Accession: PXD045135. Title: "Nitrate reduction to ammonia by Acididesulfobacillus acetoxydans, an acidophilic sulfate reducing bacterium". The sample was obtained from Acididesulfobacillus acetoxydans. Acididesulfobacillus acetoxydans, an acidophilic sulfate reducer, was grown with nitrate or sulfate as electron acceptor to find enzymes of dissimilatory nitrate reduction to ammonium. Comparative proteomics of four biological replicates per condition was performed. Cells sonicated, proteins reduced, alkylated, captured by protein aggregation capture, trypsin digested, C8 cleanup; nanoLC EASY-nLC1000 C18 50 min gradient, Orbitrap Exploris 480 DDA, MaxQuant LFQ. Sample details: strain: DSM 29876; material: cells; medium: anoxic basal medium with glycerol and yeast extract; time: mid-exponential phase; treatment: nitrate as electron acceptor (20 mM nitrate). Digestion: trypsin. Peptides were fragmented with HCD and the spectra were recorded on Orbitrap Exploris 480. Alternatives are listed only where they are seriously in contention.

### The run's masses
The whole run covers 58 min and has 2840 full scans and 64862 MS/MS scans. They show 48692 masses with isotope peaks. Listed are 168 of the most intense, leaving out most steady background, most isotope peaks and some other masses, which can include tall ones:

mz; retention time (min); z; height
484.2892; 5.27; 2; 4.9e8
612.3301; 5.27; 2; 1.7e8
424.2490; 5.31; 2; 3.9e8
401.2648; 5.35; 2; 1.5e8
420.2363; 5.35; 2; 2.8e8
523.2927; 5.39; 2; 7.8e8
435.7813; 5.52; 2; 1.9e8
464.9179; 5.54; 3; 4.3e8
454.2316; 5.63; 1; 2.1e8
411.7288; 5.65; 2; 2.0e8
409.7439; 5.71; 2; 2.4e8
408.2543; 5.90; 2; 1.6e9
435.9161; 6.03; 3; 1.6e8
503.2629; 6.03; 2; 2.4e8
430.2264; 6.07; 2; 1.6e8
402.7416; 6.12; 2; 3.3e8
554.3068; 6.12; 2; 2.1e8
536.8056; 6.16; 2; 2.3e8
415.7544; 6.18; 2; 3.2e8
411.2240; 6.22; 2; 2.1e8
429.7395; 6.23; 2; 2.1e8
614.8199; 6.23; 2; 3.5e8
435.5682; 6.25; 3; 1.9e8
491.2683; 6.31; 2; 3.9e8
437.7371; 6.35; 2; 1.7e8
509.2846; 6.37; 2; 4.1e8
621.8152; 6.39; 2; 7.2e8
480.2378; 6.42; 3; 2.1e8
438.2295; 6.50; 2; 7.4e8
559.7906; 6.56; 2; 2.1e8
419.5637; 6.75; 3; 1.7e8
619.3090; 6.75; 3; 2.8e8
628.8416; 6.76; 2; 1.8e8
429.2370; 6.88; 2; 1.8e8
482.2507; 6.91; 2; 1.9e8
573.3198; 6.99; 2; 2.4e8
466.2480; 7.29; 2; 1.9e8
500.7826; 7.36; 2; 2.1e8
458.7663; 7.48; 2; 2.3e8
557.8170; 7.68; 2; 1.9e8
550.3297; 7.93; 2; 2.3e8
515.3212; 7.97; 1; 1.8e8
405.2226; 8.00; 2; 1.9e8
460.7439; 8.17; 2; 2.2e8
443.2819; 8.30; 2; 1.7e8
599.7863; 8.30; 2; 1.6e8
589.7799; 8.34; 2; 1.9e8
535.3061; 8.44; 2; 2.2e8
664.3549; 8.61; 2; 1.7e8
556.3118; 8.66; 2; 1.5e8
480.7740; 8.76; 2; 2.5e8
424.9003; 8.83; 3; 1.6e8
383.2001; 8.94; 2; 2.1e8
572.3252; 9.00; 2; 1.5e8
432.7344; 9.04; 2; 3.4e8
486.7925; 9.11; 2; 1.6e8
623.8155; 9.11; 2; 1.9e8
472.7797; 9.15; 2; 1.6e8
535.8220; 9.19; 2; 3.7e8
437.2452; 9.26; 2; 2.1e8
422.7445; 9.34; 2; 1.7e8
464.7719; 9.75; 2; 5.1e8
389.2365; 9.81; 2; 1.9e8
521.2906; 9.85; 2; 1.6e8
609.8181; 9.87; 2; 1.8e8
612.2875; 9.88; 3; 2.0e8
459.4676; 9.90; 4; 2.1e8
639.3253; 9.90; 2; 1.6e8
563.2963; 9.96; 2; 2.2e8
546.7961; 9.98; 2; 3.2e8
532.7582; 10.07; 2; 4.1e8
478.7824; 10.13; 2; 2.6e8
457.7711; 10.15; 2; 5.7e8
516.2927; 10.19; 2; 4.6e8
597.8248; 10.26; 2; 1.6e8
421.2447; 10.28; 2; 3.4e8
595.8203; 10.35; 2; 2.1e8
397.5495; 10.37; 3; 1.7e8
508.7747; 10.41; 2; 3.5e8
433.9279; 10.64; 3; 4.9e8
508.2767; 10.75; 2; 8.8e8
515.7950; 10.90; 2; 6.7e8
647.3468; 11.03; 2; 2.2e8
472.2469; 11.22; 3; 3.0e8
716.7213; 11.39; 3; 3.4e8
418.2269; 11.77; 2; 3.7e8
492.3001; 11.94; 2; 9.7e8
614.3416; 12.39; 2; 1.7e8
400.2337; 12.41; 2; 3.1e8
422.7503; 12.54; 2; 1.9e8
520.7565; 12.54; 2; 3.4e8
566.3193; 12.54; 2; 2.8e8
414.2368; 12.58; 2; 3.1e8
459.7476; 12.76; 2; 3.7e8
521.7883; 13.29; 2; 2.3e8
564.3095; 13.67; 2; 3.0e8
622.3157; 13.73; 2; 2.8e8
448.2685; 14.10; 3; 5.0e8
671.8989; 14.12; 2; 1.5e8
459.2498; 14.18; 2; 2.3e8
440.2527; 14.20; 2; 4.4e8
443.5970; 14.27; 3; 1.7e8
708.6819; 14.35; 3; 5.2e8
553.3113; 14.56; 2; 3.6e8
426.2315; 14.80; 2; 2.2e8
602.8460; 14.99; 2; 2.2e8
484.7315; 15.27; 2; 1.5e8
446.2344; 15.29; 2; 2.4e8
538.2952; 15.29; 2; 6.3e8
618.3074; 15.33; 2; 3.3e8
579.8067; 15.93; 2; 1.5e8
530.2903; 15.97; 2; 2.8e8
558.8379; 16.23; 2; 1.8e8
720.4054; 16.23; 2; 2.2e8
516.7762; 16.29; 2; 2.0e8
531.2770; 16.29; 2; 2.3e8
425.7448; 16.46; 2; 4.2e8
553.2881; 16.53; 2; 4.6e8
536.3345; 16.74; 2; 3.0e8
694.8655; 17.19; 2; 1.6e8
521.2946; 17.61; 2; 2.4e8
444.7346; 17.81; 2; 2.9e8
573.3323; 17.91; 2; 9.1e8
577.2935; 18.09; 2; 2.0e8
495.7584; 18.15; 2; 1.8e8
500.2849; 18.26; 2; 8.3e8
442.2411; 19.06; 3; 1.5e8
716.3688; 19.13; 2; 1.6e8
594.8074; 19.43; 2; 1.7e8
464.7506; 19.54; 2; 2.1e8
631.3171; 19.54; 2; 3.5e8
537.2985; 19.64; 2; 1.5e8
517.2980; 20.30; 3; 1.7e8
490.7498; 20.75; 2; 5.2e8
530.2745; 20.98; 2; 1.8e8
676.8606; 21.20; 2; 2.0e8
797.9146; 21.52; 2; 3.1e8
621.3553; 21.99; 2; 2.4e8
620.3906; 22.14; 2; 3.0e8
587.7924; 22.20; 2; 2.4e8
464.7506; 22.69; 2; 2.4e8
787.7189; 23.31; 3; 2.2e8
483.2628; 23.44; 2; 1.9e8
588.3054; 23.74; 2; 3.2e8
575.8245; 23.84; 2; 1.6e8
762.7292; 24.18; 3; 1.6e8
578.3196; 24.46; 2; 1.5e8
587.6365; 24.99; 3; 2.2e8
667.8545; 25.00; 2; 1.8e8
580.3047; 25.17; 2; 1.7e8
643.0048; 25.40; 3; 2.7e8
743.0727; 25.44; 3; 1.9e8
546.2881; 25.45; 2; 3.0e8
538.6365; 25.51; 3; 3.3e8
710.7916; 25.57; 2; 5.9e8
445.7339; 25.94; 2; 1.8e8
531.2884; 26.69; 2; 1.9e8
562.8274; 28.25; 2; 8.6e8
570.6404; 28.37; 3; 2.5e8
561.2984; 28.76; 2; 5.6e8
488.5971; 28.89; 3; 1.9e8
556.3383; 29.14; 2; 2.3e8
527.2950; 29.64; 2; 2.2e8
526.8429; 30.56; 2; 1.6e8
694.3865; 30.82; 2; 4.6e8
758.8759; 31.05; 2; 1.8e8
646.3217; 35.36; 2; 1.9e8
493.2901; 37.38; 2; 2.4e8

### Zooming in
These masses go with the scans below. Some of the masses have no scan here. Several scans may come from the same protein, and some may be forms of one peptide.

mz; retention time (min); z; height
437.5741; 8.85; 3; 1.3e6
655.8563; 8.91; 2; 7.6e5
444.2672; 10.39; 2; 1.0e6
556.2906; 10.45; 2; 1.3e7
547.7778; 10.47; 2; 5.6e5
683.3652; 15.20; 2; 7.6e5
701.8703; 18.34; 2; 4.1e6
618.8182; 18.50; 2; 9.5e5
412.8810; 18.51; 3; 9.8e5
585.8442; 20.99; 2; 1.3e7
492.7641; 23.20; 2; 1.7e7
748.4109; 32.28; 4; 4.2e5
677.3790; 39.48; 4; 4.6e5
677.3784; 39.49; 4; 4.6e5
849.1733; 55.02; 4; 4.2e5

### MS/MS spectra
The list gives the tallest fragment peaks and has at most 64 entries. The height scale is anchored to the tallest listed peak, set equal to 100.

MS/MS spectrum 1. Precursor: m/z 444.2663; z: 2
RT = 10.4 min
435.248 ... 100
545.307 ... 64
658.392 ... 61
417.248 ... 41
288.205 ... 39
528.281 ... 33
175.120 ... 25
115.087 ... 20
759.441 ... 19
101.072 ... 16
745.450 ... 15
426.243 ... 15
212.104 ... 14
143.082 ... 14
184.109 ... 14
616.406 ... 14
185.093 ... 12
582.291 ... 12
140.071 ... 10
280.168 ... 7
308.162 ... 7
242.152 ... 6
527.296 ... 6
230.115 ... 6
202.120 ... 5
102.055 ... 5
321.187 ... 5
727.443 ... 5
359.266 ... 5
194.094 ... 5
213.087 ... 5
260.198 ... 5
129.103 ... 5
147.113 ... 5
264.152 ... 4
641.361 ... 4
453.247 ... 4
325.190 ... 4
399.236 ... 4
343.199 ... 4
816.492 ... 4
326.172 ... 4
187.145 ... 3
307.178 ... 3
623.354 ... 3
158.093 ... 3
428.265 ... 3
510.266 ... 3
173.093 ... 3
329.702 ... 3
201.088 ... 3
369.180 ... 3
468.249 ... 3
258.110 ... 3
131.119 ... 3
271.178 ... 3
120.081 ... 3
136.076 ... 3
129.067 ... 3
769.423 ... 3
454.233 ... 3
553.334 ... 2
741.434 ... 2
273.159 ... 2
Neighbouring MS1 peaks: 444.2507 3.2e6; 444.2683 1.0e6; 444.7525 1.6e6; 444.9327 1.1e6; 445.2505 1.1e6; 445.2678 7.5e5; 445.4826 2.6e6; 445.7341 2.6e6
Proposed peptide: AAEGTVVLK - 0.90
Source protein: FAD-dependent pyridine nucleotide-disulfide oxidoreductase (DEACI_1029, A0A8S0XAV8)
Fragment ions:
147.113 → y1
260.198 → y2
359.266 → y3
616.406 → y6
745.450 → y7
816.492 → y8
143.082 → b2
129.103 → y1-H2O
727.443 → y7-H2O
115.087 → a2
102.055 → E immonium
Probable co-eluting peptide: QTLQEIR/2 at m/z 444.25, with y1 175.120, b2 230.115, y2 288.205, b3 343.199, y3 417.248, y4 545.307, y5 658.392, y6 759.441

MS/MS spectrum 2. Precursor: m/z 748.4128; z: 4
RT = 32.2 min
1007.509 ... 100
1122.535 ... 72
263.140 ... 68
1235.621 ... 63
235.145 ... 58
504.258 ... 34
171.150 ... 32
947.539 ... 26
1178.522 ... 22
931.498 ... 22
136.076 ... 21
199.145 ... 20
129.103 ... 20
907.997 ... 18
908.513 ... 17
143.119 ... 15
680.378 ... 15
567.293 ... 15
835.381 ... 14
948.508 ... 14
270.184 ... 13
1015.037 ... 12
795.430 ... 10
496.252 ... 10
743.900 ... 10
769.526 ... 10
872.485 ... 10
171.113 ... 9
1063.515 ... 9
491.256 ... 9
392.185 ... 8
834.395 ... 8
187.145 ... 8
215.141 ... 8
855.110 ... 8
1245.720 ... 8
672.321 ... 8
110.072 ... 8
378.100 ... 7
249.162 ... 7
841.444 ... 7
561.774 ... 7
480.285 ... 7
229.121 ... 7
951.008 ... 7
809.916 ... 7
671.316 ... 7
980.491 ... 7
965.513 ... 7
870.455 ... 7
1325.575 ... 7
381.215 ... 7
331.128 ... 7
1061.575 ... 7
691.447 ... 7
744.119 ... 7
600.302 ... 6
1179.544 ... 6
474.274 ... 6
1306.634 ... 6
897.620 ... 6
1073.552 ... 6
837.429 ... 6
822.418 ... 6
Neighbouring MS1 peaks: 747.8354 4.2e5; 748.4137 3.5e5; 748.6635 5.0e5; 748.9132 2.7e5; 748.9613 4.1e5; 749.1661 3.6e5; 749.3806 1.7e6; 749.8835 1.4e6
Proposed peptide: VVALSGGYSRDEAAQKLALNPGLIASFSR - 0.90
Source protein: fructose-bisphosphate aldolase (DEACI_0562, A0A8S0WYF7)
Fragment ions:
496.252 → y4
567.293 → y5
680.378 → y6
947.539 → y9
474.274 → y9++
1061.575 → y10
1245.720 → y12
931.498 → y27+++
199.145 → b2
270.184 → b3
965.513 → b19++
171.150 → a2
743.900 → precursor-H2O++++
136.076 → Y immonium
Probable co-eluting peptide: VYIDPDSLDVSFK/2 at m/z 749.38, with b2 263.140, y3 381.215, y4 480.285, b4 491.256, y7 795.430, y9 1007.509, y10 1122.535, y11 1235.621

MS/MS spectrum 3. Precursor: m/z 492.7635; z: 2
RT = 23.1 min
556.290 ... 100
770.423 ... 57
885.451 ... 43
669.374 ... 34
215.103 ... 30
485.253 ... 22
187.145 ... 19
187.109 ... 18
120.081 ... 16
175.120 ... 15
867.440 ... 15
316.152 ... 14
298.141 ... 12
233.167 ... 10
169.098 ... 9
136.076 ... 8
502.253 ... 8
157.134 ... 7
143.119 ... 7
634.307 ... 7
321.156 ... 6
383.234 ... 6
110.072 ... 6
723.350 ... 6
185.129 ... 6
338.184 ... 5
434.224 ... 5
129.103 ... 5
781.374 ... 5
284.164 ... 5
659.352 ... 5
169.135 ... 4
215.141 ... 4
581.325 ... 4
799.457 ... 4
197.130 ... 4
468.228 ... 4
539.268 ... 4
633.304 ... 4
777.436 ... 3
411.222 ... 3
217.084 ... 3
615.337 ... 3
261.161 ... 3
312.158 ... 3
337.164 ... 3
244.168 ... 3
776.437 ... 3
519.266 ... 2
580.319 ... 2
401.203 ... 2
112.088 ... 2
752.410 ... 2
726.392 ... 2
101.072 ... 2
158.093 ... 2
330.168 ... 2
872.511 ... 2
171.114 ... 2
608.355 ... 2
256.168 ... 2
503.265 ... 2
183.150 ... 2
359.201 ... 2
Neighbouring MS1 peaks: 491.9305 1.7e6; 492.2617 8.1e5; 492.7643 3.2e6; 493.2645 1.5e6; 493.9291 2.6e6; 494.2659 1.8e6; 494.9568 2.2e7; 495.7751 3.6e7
Proposed peptide: VDTIAFYR - 0.99
Source protein: Activator of (R)-2-hydroxyglutaryl-CoA dehydratase (DEACI_0126, A0A8S0X2U2)
Fragment ions:
175.120 → y1
338.184 → y2
485.253 → y3
556.290 → y4
669.374 → y5
770.423 → y6
885.451 → y7
215.103 → b2
316.152 → b3
158.093 → y1-NH3
321.156 → y2-NH3
468.228 → y3-NH3
539.268 → y4-NH3
752.410 → y6-H2O
867.440 → y7-H2O
434.224 → y7-H2O++
298.141 → b3-H2O
411.222 → b4-H2O
187.109 → a2
157.134 → internal IA-CO
185.129 → internal IA
187.145 → internal TI-CO
197.130 → internal TI-H2O
215.141 → internal TI
217.084 → internal DT
312.158 → internal DTI-H2O
330.168 → internal DTI
401.203 → internal DTIA
112.088 → R-NH3 immonium
120.081 → F immonium
136.076 → Y immonium

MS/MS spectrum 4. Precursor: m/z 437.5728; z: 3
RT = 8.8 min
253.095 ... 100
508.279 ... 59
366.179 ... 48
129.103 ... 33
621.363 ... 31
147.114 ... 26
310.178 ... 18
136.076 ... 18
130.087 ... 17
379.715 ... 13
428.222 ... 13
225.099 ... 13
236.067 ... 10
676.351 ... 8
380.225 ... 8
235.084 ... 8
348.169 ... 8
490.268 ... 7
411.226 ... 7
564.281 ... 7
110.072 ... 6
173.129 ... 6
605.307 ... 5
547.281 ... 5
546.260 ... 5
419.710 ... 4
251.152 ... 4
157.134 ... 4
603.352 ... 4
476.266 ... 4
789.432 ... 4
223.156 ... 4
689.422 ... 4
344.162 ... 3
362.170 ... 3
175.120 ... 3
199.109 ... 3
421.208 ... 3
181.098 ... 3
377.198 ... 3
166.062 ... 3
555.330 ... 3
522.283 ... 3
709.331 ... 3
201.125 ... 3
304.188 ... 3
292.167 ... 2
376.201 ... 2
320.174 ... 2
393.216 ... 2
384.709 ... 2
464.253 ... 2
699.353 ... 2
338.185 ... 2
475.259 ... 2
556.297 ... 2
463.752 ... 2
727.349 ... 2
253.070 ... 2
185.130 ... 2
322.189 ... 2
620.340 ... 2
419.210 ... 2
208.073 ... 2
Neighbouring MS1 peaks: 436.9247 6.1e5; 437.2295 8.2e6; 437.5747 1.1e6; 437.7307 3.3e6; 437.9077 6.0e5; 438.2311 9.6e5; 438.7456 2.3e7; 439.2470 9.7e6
Proposed peptide: AKQGHLAEVMAR - 0.90
Source protein: FAD-dependent pyridine nucleotide-disulfide oxidoreductase (DEACI_1029, A0A8S0XAV8)
Fragment ions:
175.120 → y1
377.198 → y3
476.266 → y4
605.307 → y5
676.351 → y6
789.432 → y7
463.752 → y8++
556.297 → y10++
620.340 → y11++
522.283 → b5
547.281 → y10-H2O++
110.072 → H immonium
464.253 → y8++ 13C
Probable co-eluting peptide: DHIPTYK/2 at m/z 437.23, with y1 147.114, b2 253.095, y2 310.178, b3 366.179, y3 411.226, y4 508.279, b5 564.281, y5 621.363, b6 727.349

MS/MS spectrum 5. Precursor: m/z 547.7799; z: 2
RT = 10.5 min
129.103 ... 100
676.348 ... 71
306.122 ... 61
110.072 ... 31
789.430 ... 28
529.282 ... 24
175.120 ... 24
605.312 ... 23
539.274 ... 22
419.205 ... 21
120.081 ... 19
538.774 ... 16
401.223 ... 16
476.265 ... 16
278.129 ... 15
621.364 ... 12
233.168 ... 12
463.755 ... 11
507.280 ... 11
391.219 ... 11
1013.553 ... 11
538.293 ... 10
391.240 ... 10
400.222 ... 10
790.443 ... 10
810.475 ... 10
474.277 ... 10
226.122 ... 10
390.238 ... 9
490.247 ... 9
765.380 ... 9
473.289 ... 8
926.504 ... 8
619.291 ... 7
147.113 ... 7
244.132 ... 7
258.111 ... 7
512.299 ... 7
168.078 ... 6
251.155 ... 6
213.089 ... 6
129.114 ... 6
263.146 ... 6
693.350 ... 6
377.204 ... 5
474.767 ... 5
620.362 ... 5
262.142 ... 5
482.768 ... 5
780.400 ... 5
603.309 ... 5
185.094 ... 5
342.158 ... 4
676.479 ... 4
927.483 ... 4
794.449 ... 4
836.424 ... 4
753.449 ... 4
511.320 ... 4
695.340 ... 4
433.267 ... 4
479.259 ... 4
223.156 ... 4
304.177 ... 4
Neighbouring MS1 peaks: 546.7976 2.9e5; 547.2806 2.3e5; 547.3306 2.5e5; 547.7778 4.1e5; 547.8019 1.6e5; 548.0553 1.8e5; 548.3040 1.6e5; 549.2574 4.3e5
Compared with scan 4, the neutral mass is about 216.15 Da lighter. Recurring here: scan 4's y1, y3, y4, y5, y6, y7 and y8++.
Proposed peptide: (-17.03)-QGHLAEVMAR - 0.99
Source protein: FAD-dependent pyridine nucleotide-disulfide oxidoreductase (DEACI_1029, A0A8S0XAV8)
Fragment ions:
175.120 → y1
377.204 → y3
476.265 → y4
605.312 → y5
676.348 → y6
789.430 → y7
926.504 → y8
463.755 → y8++
306.122 → b3
419.205 → b4
490.247 → b5
619.291 → b6
278.129 → a3
538.774 → precursor-H2O++
539.274 → precursor-NH3++
110.072 → H immonium
129.114 → R immonium

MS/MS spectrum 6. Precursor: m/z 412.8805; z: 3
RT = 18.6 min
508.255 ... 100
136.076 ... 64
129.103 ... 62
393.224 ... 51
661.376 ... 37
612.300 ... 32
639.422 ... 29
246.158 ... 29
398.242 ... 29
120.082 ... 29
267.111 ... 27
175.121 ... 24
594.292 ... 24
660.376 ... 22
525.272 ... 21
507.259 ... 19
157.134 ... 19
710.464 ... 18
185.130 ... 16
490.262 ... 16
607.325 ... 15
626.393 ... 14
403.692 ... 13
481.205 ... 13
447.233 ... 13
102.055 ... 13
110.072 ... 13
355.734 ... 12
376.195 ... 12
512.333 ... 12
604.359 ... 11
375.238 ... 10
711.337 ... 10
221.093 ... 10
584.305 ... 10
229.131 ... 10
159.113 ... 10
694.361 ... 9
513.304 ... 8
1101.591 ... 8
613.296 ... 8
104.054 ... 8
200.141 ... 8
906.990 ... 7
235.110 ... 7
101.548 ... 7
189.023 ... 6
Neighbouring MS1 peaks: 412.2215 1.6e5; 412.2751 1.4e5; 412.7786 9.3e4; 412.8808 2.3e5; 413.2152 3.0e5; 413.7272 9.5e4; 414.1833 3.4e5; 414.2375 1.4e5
Proposed peptide: EGDKLSVDFAR - 0.99
Source protein: Activator of (R)-2-hydroxyglutaryl-CoA dehydratase (DEACI_0126, A0A8S0X2U2)
Fragment ions:
175.121 → y1
246.158 → y2
393.224 → y3
508.255 → y4
607.325 → y5
694.361 → y6
229.131 → y2-NH3
525.272 → b5-H2O
612.300 → b6-H2O
102.055 → a1
120.082 → F immonium

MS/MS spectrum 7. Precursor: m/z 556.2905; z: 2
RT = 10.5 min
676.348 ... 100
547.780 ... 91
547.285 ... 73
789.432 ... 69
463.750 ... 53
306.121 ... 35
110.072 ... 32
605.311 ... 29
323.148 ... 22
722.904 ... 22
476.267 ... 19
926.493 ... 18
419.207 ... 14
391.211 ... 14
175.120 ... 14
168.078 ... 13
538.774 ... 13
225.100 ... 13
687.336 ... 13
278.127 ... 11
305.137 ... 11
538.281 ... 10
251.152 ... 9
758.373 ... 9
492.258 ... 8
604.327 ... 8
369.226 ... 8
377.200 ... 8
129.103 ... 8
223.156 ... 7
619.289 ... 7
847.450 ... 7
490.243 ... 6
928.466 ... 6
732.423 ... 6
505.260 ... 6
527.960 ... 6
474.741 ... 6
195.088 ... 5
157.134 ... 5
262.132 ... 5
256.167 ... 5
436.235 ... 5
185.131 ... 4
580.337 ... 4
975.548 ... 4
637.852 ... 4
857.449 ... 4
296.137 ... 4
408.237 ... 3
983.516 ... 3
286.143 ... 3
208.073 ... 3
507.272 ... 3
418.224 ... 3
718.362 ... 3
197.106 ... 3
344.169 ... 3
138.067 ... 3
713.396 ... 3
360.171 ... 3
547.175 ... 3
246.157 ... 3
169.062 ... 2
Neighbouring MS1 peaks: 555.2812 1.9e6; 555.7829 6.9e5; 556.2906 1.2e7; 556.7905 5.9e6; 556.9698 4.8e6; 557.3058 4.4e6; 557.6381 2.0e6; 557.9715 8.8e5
Against scan 5, the neutral mass is about 17.02 Da heavier. Shared peaks include scan 5's y1, y3, y4, y5, y6, y7, y8 and y8++. Moved by the same mass: that scan's b3 to 323.148, b4 to 436.235, b5 to 507.272.
Proposed peptide: QGHLAEVMAR - 0.99
Source protein: FAD-dependent pyridine nucleotide-disulfide oxidoreductase (DEACI_1029, A0A8S0XAV8)
Fragment ions:
175.120 → y1
246.157 → y2
377.200 → y3
476.267 → y4
605.311 → y5
676.348 → y6
789.432 → y7
926.493 → y8
463.750 → y8++
983.516 → y9
492.258 → y9++
323.148 → b3
436.235 → b4
507.272 → b5
360.171 → y3-NH3
168.078 → b2-H2O
169.062 → b2-NH3
305.137 → b3-H2O
306.121 → b3-NH3
418.224 → b4-H2O
419.207 → b4-NH3
490.243 → b5-NH3
619.289 → b6-NH3
718.362 → b7-NH3
408.237 → a4
547.285 → precursor-H2O++
547.780 → precursor-NH3++
157.134 → internal LA-CO
185.131 → internal LA
195.088 → internal GH
223.156 → internal HL-CO
251.152 → internal HL
110.072 → H immonium
Probable co-eluting peptide: SHAVDLAKDKVAMQR/3 at m/z 556.97, with b2 225.100, b3 296.137, y4 505.260, y5 604.327, y6 732.423, y7 847.450, y8 975.548

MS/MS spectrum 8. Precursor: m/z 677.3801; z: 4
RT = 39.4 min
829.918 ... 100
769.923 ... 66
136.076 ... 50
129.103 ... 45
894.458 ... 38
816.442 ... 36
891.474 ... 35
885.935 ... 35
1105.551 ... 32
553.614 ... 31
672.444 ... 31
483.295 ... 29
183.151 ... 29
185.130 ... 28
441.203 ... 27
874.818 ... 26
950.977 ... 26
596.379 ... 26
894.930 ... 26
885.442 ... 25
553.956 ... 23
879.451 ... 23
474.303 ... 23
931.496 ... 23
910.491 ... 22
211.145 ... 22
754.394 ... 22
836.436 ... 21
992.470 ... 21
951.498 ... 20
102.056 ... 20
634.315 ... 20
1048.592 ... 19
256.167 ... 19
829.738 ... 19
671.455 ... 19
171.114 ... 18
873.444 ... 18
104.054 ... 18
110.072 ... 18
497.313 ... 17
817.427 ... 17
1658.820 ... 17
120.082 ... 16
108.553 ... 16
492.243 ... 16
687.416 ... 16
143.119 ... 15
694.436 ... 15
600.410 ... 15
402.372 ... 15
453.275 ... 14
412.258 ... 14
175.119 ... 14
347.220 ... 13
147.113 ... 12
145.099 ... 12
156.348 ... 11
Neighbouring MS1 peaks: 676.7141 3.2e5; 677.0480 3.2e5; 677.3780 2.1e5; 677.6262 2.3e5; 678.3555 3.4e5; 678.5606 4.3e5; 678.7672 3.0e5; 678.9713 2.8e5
Proposed peptide: IAAAGLVPIIEPEVDILSADKAESER - 0.90
Source protein: fructose-bisphosphate aldolase (DEACI_0562, A0A8S0WYF7)
Fragment ions:
175.119 → y1
992.470 → y9
1105.551 → y10
1658.820 → y15
829.918 → y15++
553.614 → y15+++
950.977 → y17++
634.315 → y17+++
185.130 → b2
256.167 → b3
497.313 → b6
596.379 → b7
885.442 → y16-H2O++
885.935 → y16-NH3++
441.203 → internal PEVD
453.275 → internal PIIE
102.056 → E immonium

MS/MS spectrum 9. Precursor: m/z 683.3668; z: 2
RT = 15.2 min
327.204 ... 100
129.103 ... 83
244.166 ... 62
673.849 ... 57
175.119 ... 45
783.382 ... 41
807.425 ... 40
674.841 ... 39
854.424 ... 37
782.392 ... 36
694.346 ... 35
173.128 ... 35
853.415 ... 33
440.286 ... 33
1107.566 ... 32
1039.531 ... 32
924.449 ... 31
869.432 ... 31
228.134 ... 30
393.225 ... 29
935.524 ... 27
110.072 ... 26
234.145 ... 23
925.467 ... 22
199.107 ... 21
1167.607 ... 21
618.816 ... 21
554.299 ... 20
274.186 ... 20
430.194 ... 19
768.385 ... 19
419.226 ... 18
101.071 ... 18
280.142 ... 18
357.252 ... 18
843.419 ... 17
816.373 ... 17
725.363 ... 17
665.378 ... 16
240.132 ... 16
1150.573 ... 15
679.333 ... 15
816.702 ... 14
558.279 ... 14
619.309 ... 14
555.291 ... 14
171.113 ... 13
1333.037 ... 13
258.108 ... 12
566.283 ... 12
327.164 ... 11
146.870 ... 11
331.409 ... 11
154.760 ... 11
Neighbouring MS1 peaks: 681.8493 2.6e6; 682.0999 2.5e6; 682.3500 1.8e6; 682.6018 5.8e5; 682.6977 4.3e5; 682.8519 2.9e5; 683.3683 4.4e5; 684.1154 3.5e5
Proposed peptide: KEGDKLSVDFAR with an M+1 precursor - 0.99
Source protein: Activator of (R)-2-hydroxyglutaryl-CoA dehydratase (DEACI_0126, A0A8S0X2U2)
Fragment ions:
175.119 → y1
393.225 → y3
694.346 → y6
807.425 → y7
935.524 → y8
1107.566 → y10
554.299 → y10++
618.816 → y11++
430.194 → b4
558.279 → b5
240.132 → b2-H2O
673.849 → precursor-H2O++

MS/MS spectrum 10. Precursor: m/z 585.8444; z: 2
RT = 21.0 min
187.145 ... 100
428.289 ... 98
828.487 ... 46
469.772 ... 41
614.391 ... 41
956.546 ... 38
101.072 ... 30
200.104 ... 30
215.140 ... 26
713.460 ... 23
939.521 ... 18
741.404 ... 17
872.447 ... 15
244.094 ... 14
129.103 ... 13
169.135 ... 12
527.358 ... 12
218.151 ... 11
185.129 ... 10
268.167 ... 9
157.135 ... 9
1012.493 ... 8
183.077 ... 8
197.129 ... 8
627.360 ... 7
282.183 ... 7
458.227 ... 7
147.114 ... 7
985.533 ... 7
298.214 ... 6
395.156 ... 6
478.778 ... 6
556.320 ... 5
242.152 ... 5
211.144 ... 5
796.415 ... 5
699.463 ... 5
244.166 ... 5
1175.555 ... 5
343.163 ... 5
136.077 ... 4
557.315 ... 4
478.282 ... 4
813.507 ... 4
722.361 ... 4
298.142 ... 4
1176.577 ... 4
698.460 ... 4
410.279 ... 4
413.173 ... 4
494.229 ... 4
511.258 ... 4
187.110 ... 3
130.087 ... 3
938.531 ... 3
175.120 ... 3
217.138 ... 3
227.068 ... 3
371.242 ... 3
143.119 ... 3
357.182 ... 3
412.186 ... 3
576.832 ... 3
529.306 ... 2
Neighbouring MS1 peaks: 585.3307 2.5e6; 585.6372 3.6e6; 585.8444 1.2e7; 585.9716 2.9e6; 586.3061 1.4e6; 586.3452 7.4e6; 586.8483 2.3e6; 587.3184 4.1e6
Proposed peptide: TLQDVSVPLAK - 0.99
Source protein: FAD-dependent pyridine nucleotide-disulfide oxidoreductase (DEACI_1029, A0A8S0XAV8)
Fragment ions:
147.114 → y1
218.151 → y2
428.289 → y4
527.358 → y5
614.391 → y6
713.460 → y7
828.487 → y8
956.546 → y9
478.778 → y9++
215.140 → b2
458.227 → b4
129.103 → y1-H2O
130.087 → y1-NH3
410.279 → y4-H2O
938.531 → y9-H2O
939.521 → y9-NH3
469.772 → y9-H2O++
197.129 → b2-H2O
187.145 → a2
187.110 → internal VS
211.144 → internal PL
242.152 → internal LQ
244.094 → internal QD
282.183 → internal PLA
343.163 → internal QDV
101.072 → Q immonium
Probable co-eluting peptide: ALLMNAANPVR/2 at m/z 585.33, with y1 175.120, b2 185.129, b3 298.214, y3 371.242, y5 556.320, y6 627.360, y7 741.404, y8 872.447, y9 985.533

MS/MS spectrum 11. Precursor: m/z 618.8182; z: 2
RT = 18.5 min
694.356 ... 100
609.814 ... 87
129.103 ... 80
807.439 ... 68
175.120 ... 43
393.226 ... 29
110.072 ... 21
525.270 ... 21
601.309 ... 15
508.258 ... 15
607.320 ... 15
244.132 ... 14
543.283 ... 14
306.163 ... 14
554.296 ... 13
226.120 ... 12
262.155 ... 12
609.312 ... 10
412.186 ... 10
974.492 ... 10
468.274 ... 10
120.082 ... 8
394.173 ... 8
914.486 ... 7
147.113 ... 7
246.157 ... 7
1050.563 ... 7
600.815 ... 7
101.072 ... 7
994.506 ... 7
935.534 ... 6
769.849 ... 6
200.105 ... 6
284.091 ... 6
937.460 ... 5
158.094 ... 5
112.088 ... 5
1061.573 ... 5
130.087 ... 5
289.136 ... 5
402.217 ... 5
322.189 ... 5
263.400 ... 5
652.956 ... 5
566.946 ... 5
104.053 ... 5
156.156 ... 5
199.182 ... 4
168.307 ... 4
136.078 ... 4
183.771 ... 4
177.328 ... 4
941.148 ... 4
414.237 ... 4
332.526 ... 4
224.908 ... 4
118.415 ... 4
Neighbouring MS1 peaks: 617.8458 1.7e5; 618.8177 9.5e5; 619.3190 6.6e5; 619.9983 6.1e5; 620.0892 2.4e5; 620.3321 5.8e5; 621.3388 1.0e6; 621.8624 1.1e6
The same neutral mass as scan 6, at another charge and at about the same time. Shared peaks include that scan's y1, y2, y3, y4, y5 and y6.
Proposed peptide: EGDKLSVDFAR - 0.99
Source protein: Activator of (R)-2-hydroxyglutaryl-CoA dehydratase (DEACI_0126, A0A8S0X2U2)
Fragment ions:
175.120 → y1
246.157 → y2
393.226 → y3
508.258 → y4
607.320 → y5
694.356 → y6
807.439 → y7
935.534 → y8
468.274 → y8++
1050.563 → y9
554.296 → y10++
543.283 → b5
158.094 → y1-NH3
284.091 → b3-H2O
412.186 → b4-H2O
525.270 → b5-H2O
609.814 → precursor-H2O++
244.132 → internal DK
414.237 → internal GDKL
112.088 → R-NH3 immonium
120.082 → F immonium

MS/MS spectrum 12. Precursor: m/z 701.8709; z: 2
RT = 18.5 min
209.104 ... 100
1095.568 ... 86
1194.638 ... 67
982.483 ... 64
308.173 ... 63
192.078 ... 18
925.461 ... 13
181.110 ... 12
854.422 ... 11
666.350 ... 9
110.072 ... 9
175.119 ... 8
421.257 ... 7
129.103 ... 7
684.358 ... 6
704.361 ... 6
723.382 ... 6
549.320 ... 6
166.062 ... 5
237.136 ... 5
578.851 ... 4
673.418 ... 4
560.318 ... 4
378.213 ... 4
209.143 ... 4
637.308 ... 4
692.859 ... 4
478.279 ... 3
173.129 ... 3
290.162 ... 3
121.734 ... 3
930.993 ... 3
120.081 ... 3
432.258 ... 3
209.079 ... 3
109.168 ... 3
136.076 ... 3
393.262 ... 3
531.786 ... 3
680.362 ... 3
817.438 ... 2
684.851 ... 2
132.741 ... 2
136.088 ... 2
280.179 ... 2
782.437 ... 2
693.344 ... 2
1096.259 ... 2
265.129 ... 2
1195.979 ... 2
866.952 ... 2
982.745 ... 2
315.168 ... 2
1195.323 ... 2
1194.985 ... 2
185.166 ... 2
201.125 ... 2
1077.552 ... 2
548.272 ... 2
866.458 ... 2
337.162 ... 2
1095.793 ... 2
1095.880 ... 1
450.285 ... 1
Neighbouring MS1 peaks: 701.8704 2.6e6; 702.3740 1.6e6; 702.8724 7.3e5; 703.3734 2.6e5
Proposed peptide: AHVLGAMYQSGLR - 0.99
Source protein: Activator of (R)-2-hydroxyglutaryl-CoA dehydratase (DEACI_0126, A0A8S0X2U2)
Fragment ions:
175.119 → y1
432.258 → y4
560.318 → y5
723.382 → y6
854.422 → y7
925.461 → y8
982.483 → y9
1095.568 → y10
1194.638 → y11
666.350 → y12++
209.104 → b2
308.173 → b3
421.257 → b4
478.279 → b5
549.320 → b6
680.362 → b7
1077.552 → y10-H2O
290.162 → b3-H2O
181.110 → a2
280.179 → a3
393.262 → a4
450.285 → a5
692.859 → precursor-H2O++
237.136 → internal HV
110.072 → H immonium
136.076 → Y immonium

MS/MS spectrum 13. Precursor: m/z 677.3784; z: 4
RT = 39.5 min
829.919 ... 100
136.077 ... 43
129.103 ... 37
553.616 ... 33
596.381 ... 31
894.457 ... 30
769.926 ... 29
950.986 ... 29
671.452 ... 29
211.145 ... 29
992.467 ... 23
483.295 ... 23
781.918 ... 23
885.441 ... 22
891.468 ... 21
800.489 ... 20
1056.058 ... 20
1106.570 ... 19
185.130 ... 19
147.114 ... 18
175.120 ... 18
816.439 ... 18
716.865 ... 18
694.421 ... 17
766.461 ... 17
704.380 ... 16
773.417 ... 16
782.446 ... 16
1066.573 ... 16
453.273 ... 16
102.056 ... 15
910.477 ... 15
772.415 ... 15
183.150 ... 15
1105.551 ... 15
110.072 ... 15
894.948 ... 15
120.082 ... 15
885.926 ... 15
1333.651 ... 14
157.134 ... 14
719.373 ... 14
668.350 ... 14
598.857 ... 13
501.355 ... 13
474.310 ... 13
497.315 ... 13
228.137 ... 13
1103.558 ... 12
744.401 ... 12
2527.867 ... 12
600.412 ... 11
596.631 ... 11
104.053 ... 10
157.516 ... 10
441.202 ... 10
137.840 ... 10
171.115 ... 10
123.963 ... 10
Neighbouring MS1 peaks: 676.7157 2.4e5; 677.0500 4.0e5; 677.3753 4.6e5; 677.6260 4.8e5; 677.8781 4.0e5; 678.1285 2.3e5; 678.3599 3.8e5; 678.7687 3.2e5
Same precursor as scan 8 and at about the same time. Shared peaks include that scan's b6, b7, y1, y9, y10, y15++, y15+++ and y17++.
Proposed peptide: IAAAGLVPIIEPEVDILSADKAESER - 0.90
Source protein: fructose-bisphosphate aldolase (DEACI_0562, A0A8S0WYF7)
Fragment ions:
175.120 → y1
719.373 → y6
992.467 → y9
1105.551 → y10
716.865 → y13++
829.919 → y15++
553.616 → y15+++
596.631 → y16+++
950.986 → y17++
1056.058 → y19++
704.380 → y19+++
185.130 → b2
497.315 → b6
596.381 → b7
885.441 → y16-H2O++
885.926 → y16-NH3++
157.134 → a2
441.202 → internal PEVD
453.273 → internal PIIE
102.056 → E immonium

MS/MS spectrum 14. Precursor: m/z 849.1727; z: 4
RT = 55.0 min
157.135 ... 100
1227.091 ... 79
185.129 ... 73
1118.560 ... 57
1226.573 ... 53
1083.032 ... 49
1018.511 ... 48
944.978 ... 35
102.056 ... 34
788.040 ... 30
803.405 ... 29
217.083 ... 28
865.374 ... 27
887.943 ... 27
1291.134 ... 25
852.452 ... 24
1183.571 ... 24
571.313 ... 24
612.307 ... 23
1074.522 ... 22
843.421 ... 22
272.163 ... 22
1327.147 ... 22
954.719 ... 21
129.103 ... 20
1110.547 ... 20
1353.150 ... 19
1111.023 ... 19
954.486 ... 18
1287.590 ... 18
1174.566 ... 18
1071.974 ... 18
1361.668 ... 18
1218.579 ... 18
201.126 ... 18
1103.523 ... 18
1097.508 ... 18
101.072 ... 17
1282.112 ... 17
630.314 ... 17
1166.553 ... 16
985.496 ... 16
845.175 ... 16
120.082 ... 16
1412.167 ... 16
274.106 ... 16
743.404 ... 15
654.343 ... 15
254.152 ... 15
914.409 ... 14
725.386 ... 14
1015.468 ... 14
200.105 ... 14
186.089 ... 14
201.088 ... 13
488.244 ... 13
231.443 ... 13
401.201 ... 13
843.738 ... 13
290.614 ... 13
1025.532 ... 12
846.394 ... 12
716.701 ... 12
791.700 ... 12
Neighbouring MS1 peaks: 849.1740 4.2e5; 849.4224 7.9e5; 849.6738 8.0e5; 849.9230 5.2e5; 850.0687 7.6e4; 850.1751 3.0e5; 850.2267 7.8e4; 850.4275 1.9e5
Proposed peptide: ALSEGLTAAQSEAEFNAVLSDSIQKIYQASIT and a potassium ion in place of a proton (+37.956 Da), position not fixed by the fragments - 0.40
Source protein: fructose-bisphosphate aldolase (DEACI_0562, A0A8S0WYF7), if the peptide is right
Fragment ions:
887.943 → y16++
944.978 → y17++
1018.511 → y18++
1083.032 → y19++
1118.560 → y20++
1226.573 → y22++
1361.668 → y25++
1412.167 → y26++
185.129 → b2
272.163 → b3
401.201 → b4
571.313 → b6
743.404 → b8
102.056 → y1-H2O
843.421 → y15-H2O++
1074.522 → y19-NH3++
1174.566 → y21-NH3++
1282.112 → y23-NH3++
1353.150 → y25-NH3++
254.152 → b3-H2O
654.343 → b7-H2O
725.386 → b8-H2O
1291.134 → b25-H2O++
157.135 → a2
186.089 → internal NA
200.105 → internal AQ
201.088 → internal EA
201.126 → internal LS
217.083 → internal SE
274.106 → internal SEG
101.072 → Q immonium
120.082 → F immonium

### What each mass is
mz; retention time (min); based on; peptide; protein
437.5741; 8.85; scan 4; AKQGHLAEVMAR; FAD-dependent pyridine nucleotide-disulfide oxidoreductase (A0A8S0XAV8)
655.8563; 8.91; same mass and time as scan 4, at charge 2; AKQGHLAEVMAR; FAD-dependent pyridine nucleotide-disulfide oxidoreductase (A0A8S0XAV8)
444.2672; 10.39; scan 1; AAEGTVVLK; FAD-dependent pyridine nucleotide-disulfide oxidoreductase (A0A8S0XAV8)
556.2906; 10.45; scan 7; QGHLAEVMAR; FAD-dependent pyridine nucleotide-disulfide oxidoreductase (A0A8S0XAV8)
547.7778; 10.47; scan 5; (-17.03)-QGHLAEVMAR; FAD-dependent pyridine nucleotide-disulfide oxidoreductase (A0A8S0XAV8)
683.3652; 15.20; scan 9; KEGDKLSVDFAR with an M+1 precursor; Activator of (R)-2-hydroxyglutaryl-CoA dehydratase (A0A8S0X2U2)
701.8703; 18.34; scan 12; AHVLGAMYQSGLR; Activator of (R)-2-hydroxyglutaryl-CoA dehydratase (A0A8S0X2U2)
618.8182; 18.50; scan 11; EGDKLSVDFAR; Activator of (R)-2-hydroxyglutaryl-CoA dehydratase (A0A8S0X2U2)
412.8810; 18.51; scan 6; EGDKLSVDFAR; Activator of (R)-2-hydroxyglutaryl-CoA dehydratase (A0A8S0X2U2)
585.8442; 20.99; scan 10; TLQDVSVPLAK; FAD-dependent pyridine nucleotide-disulfide oxidoreductase (A0A8S0XAV8)
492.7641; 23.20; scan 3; VDTIAFYR; Activator of (R)-2-hydroxyglutaryl-CoA dehydratase (A0A8S0X2U2)
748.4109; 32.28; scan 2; VVALSGGYSRDEAAQKLALNPGLIASFSR; fructose-bisphosphate aldolase (A0A8S0WYF7)
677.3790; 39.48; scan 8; IAAAGLVPIIEPEVDILSADKAESER; fructose-bisphosphate aldolase (A0A8S0WYF7)
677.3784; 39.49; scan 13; IAAAGLVPIIEPEVDILSADKAESER; fructose-bisphosphate aldolase (A0A8S0WYF7)
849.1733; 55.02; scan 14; ALSEGLTAAQSEAEFNAVLSDSIQKIYQASIT plus a potassium ion in place of a proton (+37.956 Da), site not determined (only a guess); fructose-bisphosphate aldolase (A0A8S0WYF7), if the peptide is right

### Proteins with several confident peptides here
- Scans 1, 4, 5, 7 and 10: 4 peptides of FAD-dependent pyridine nucleotide-disulfide oxidoreductase (DEACI_1029, A0A8S0XAV8). These scans cover residues 51-61, 80-88 and 299-310 of its 389 residues.
- Scans 2, 8 and 13: 2 peptides of fructose-bisphosphate aldolase (DEACI_0562, A0A8S0WYF7). These scans cover residues 177-202 and 246-274 of its 306 residues. Scan 14 may belong here too.
- Scans 3, 6, 9, 11 and 12: 4 peptides of Activator of (R)-2-hydroxyglutaryl-CoA dehydratase (DEACI_0126, A0A8S0X2U2). These scans cover residues 103-110, 115-126 and 158-170 of its 326 residues.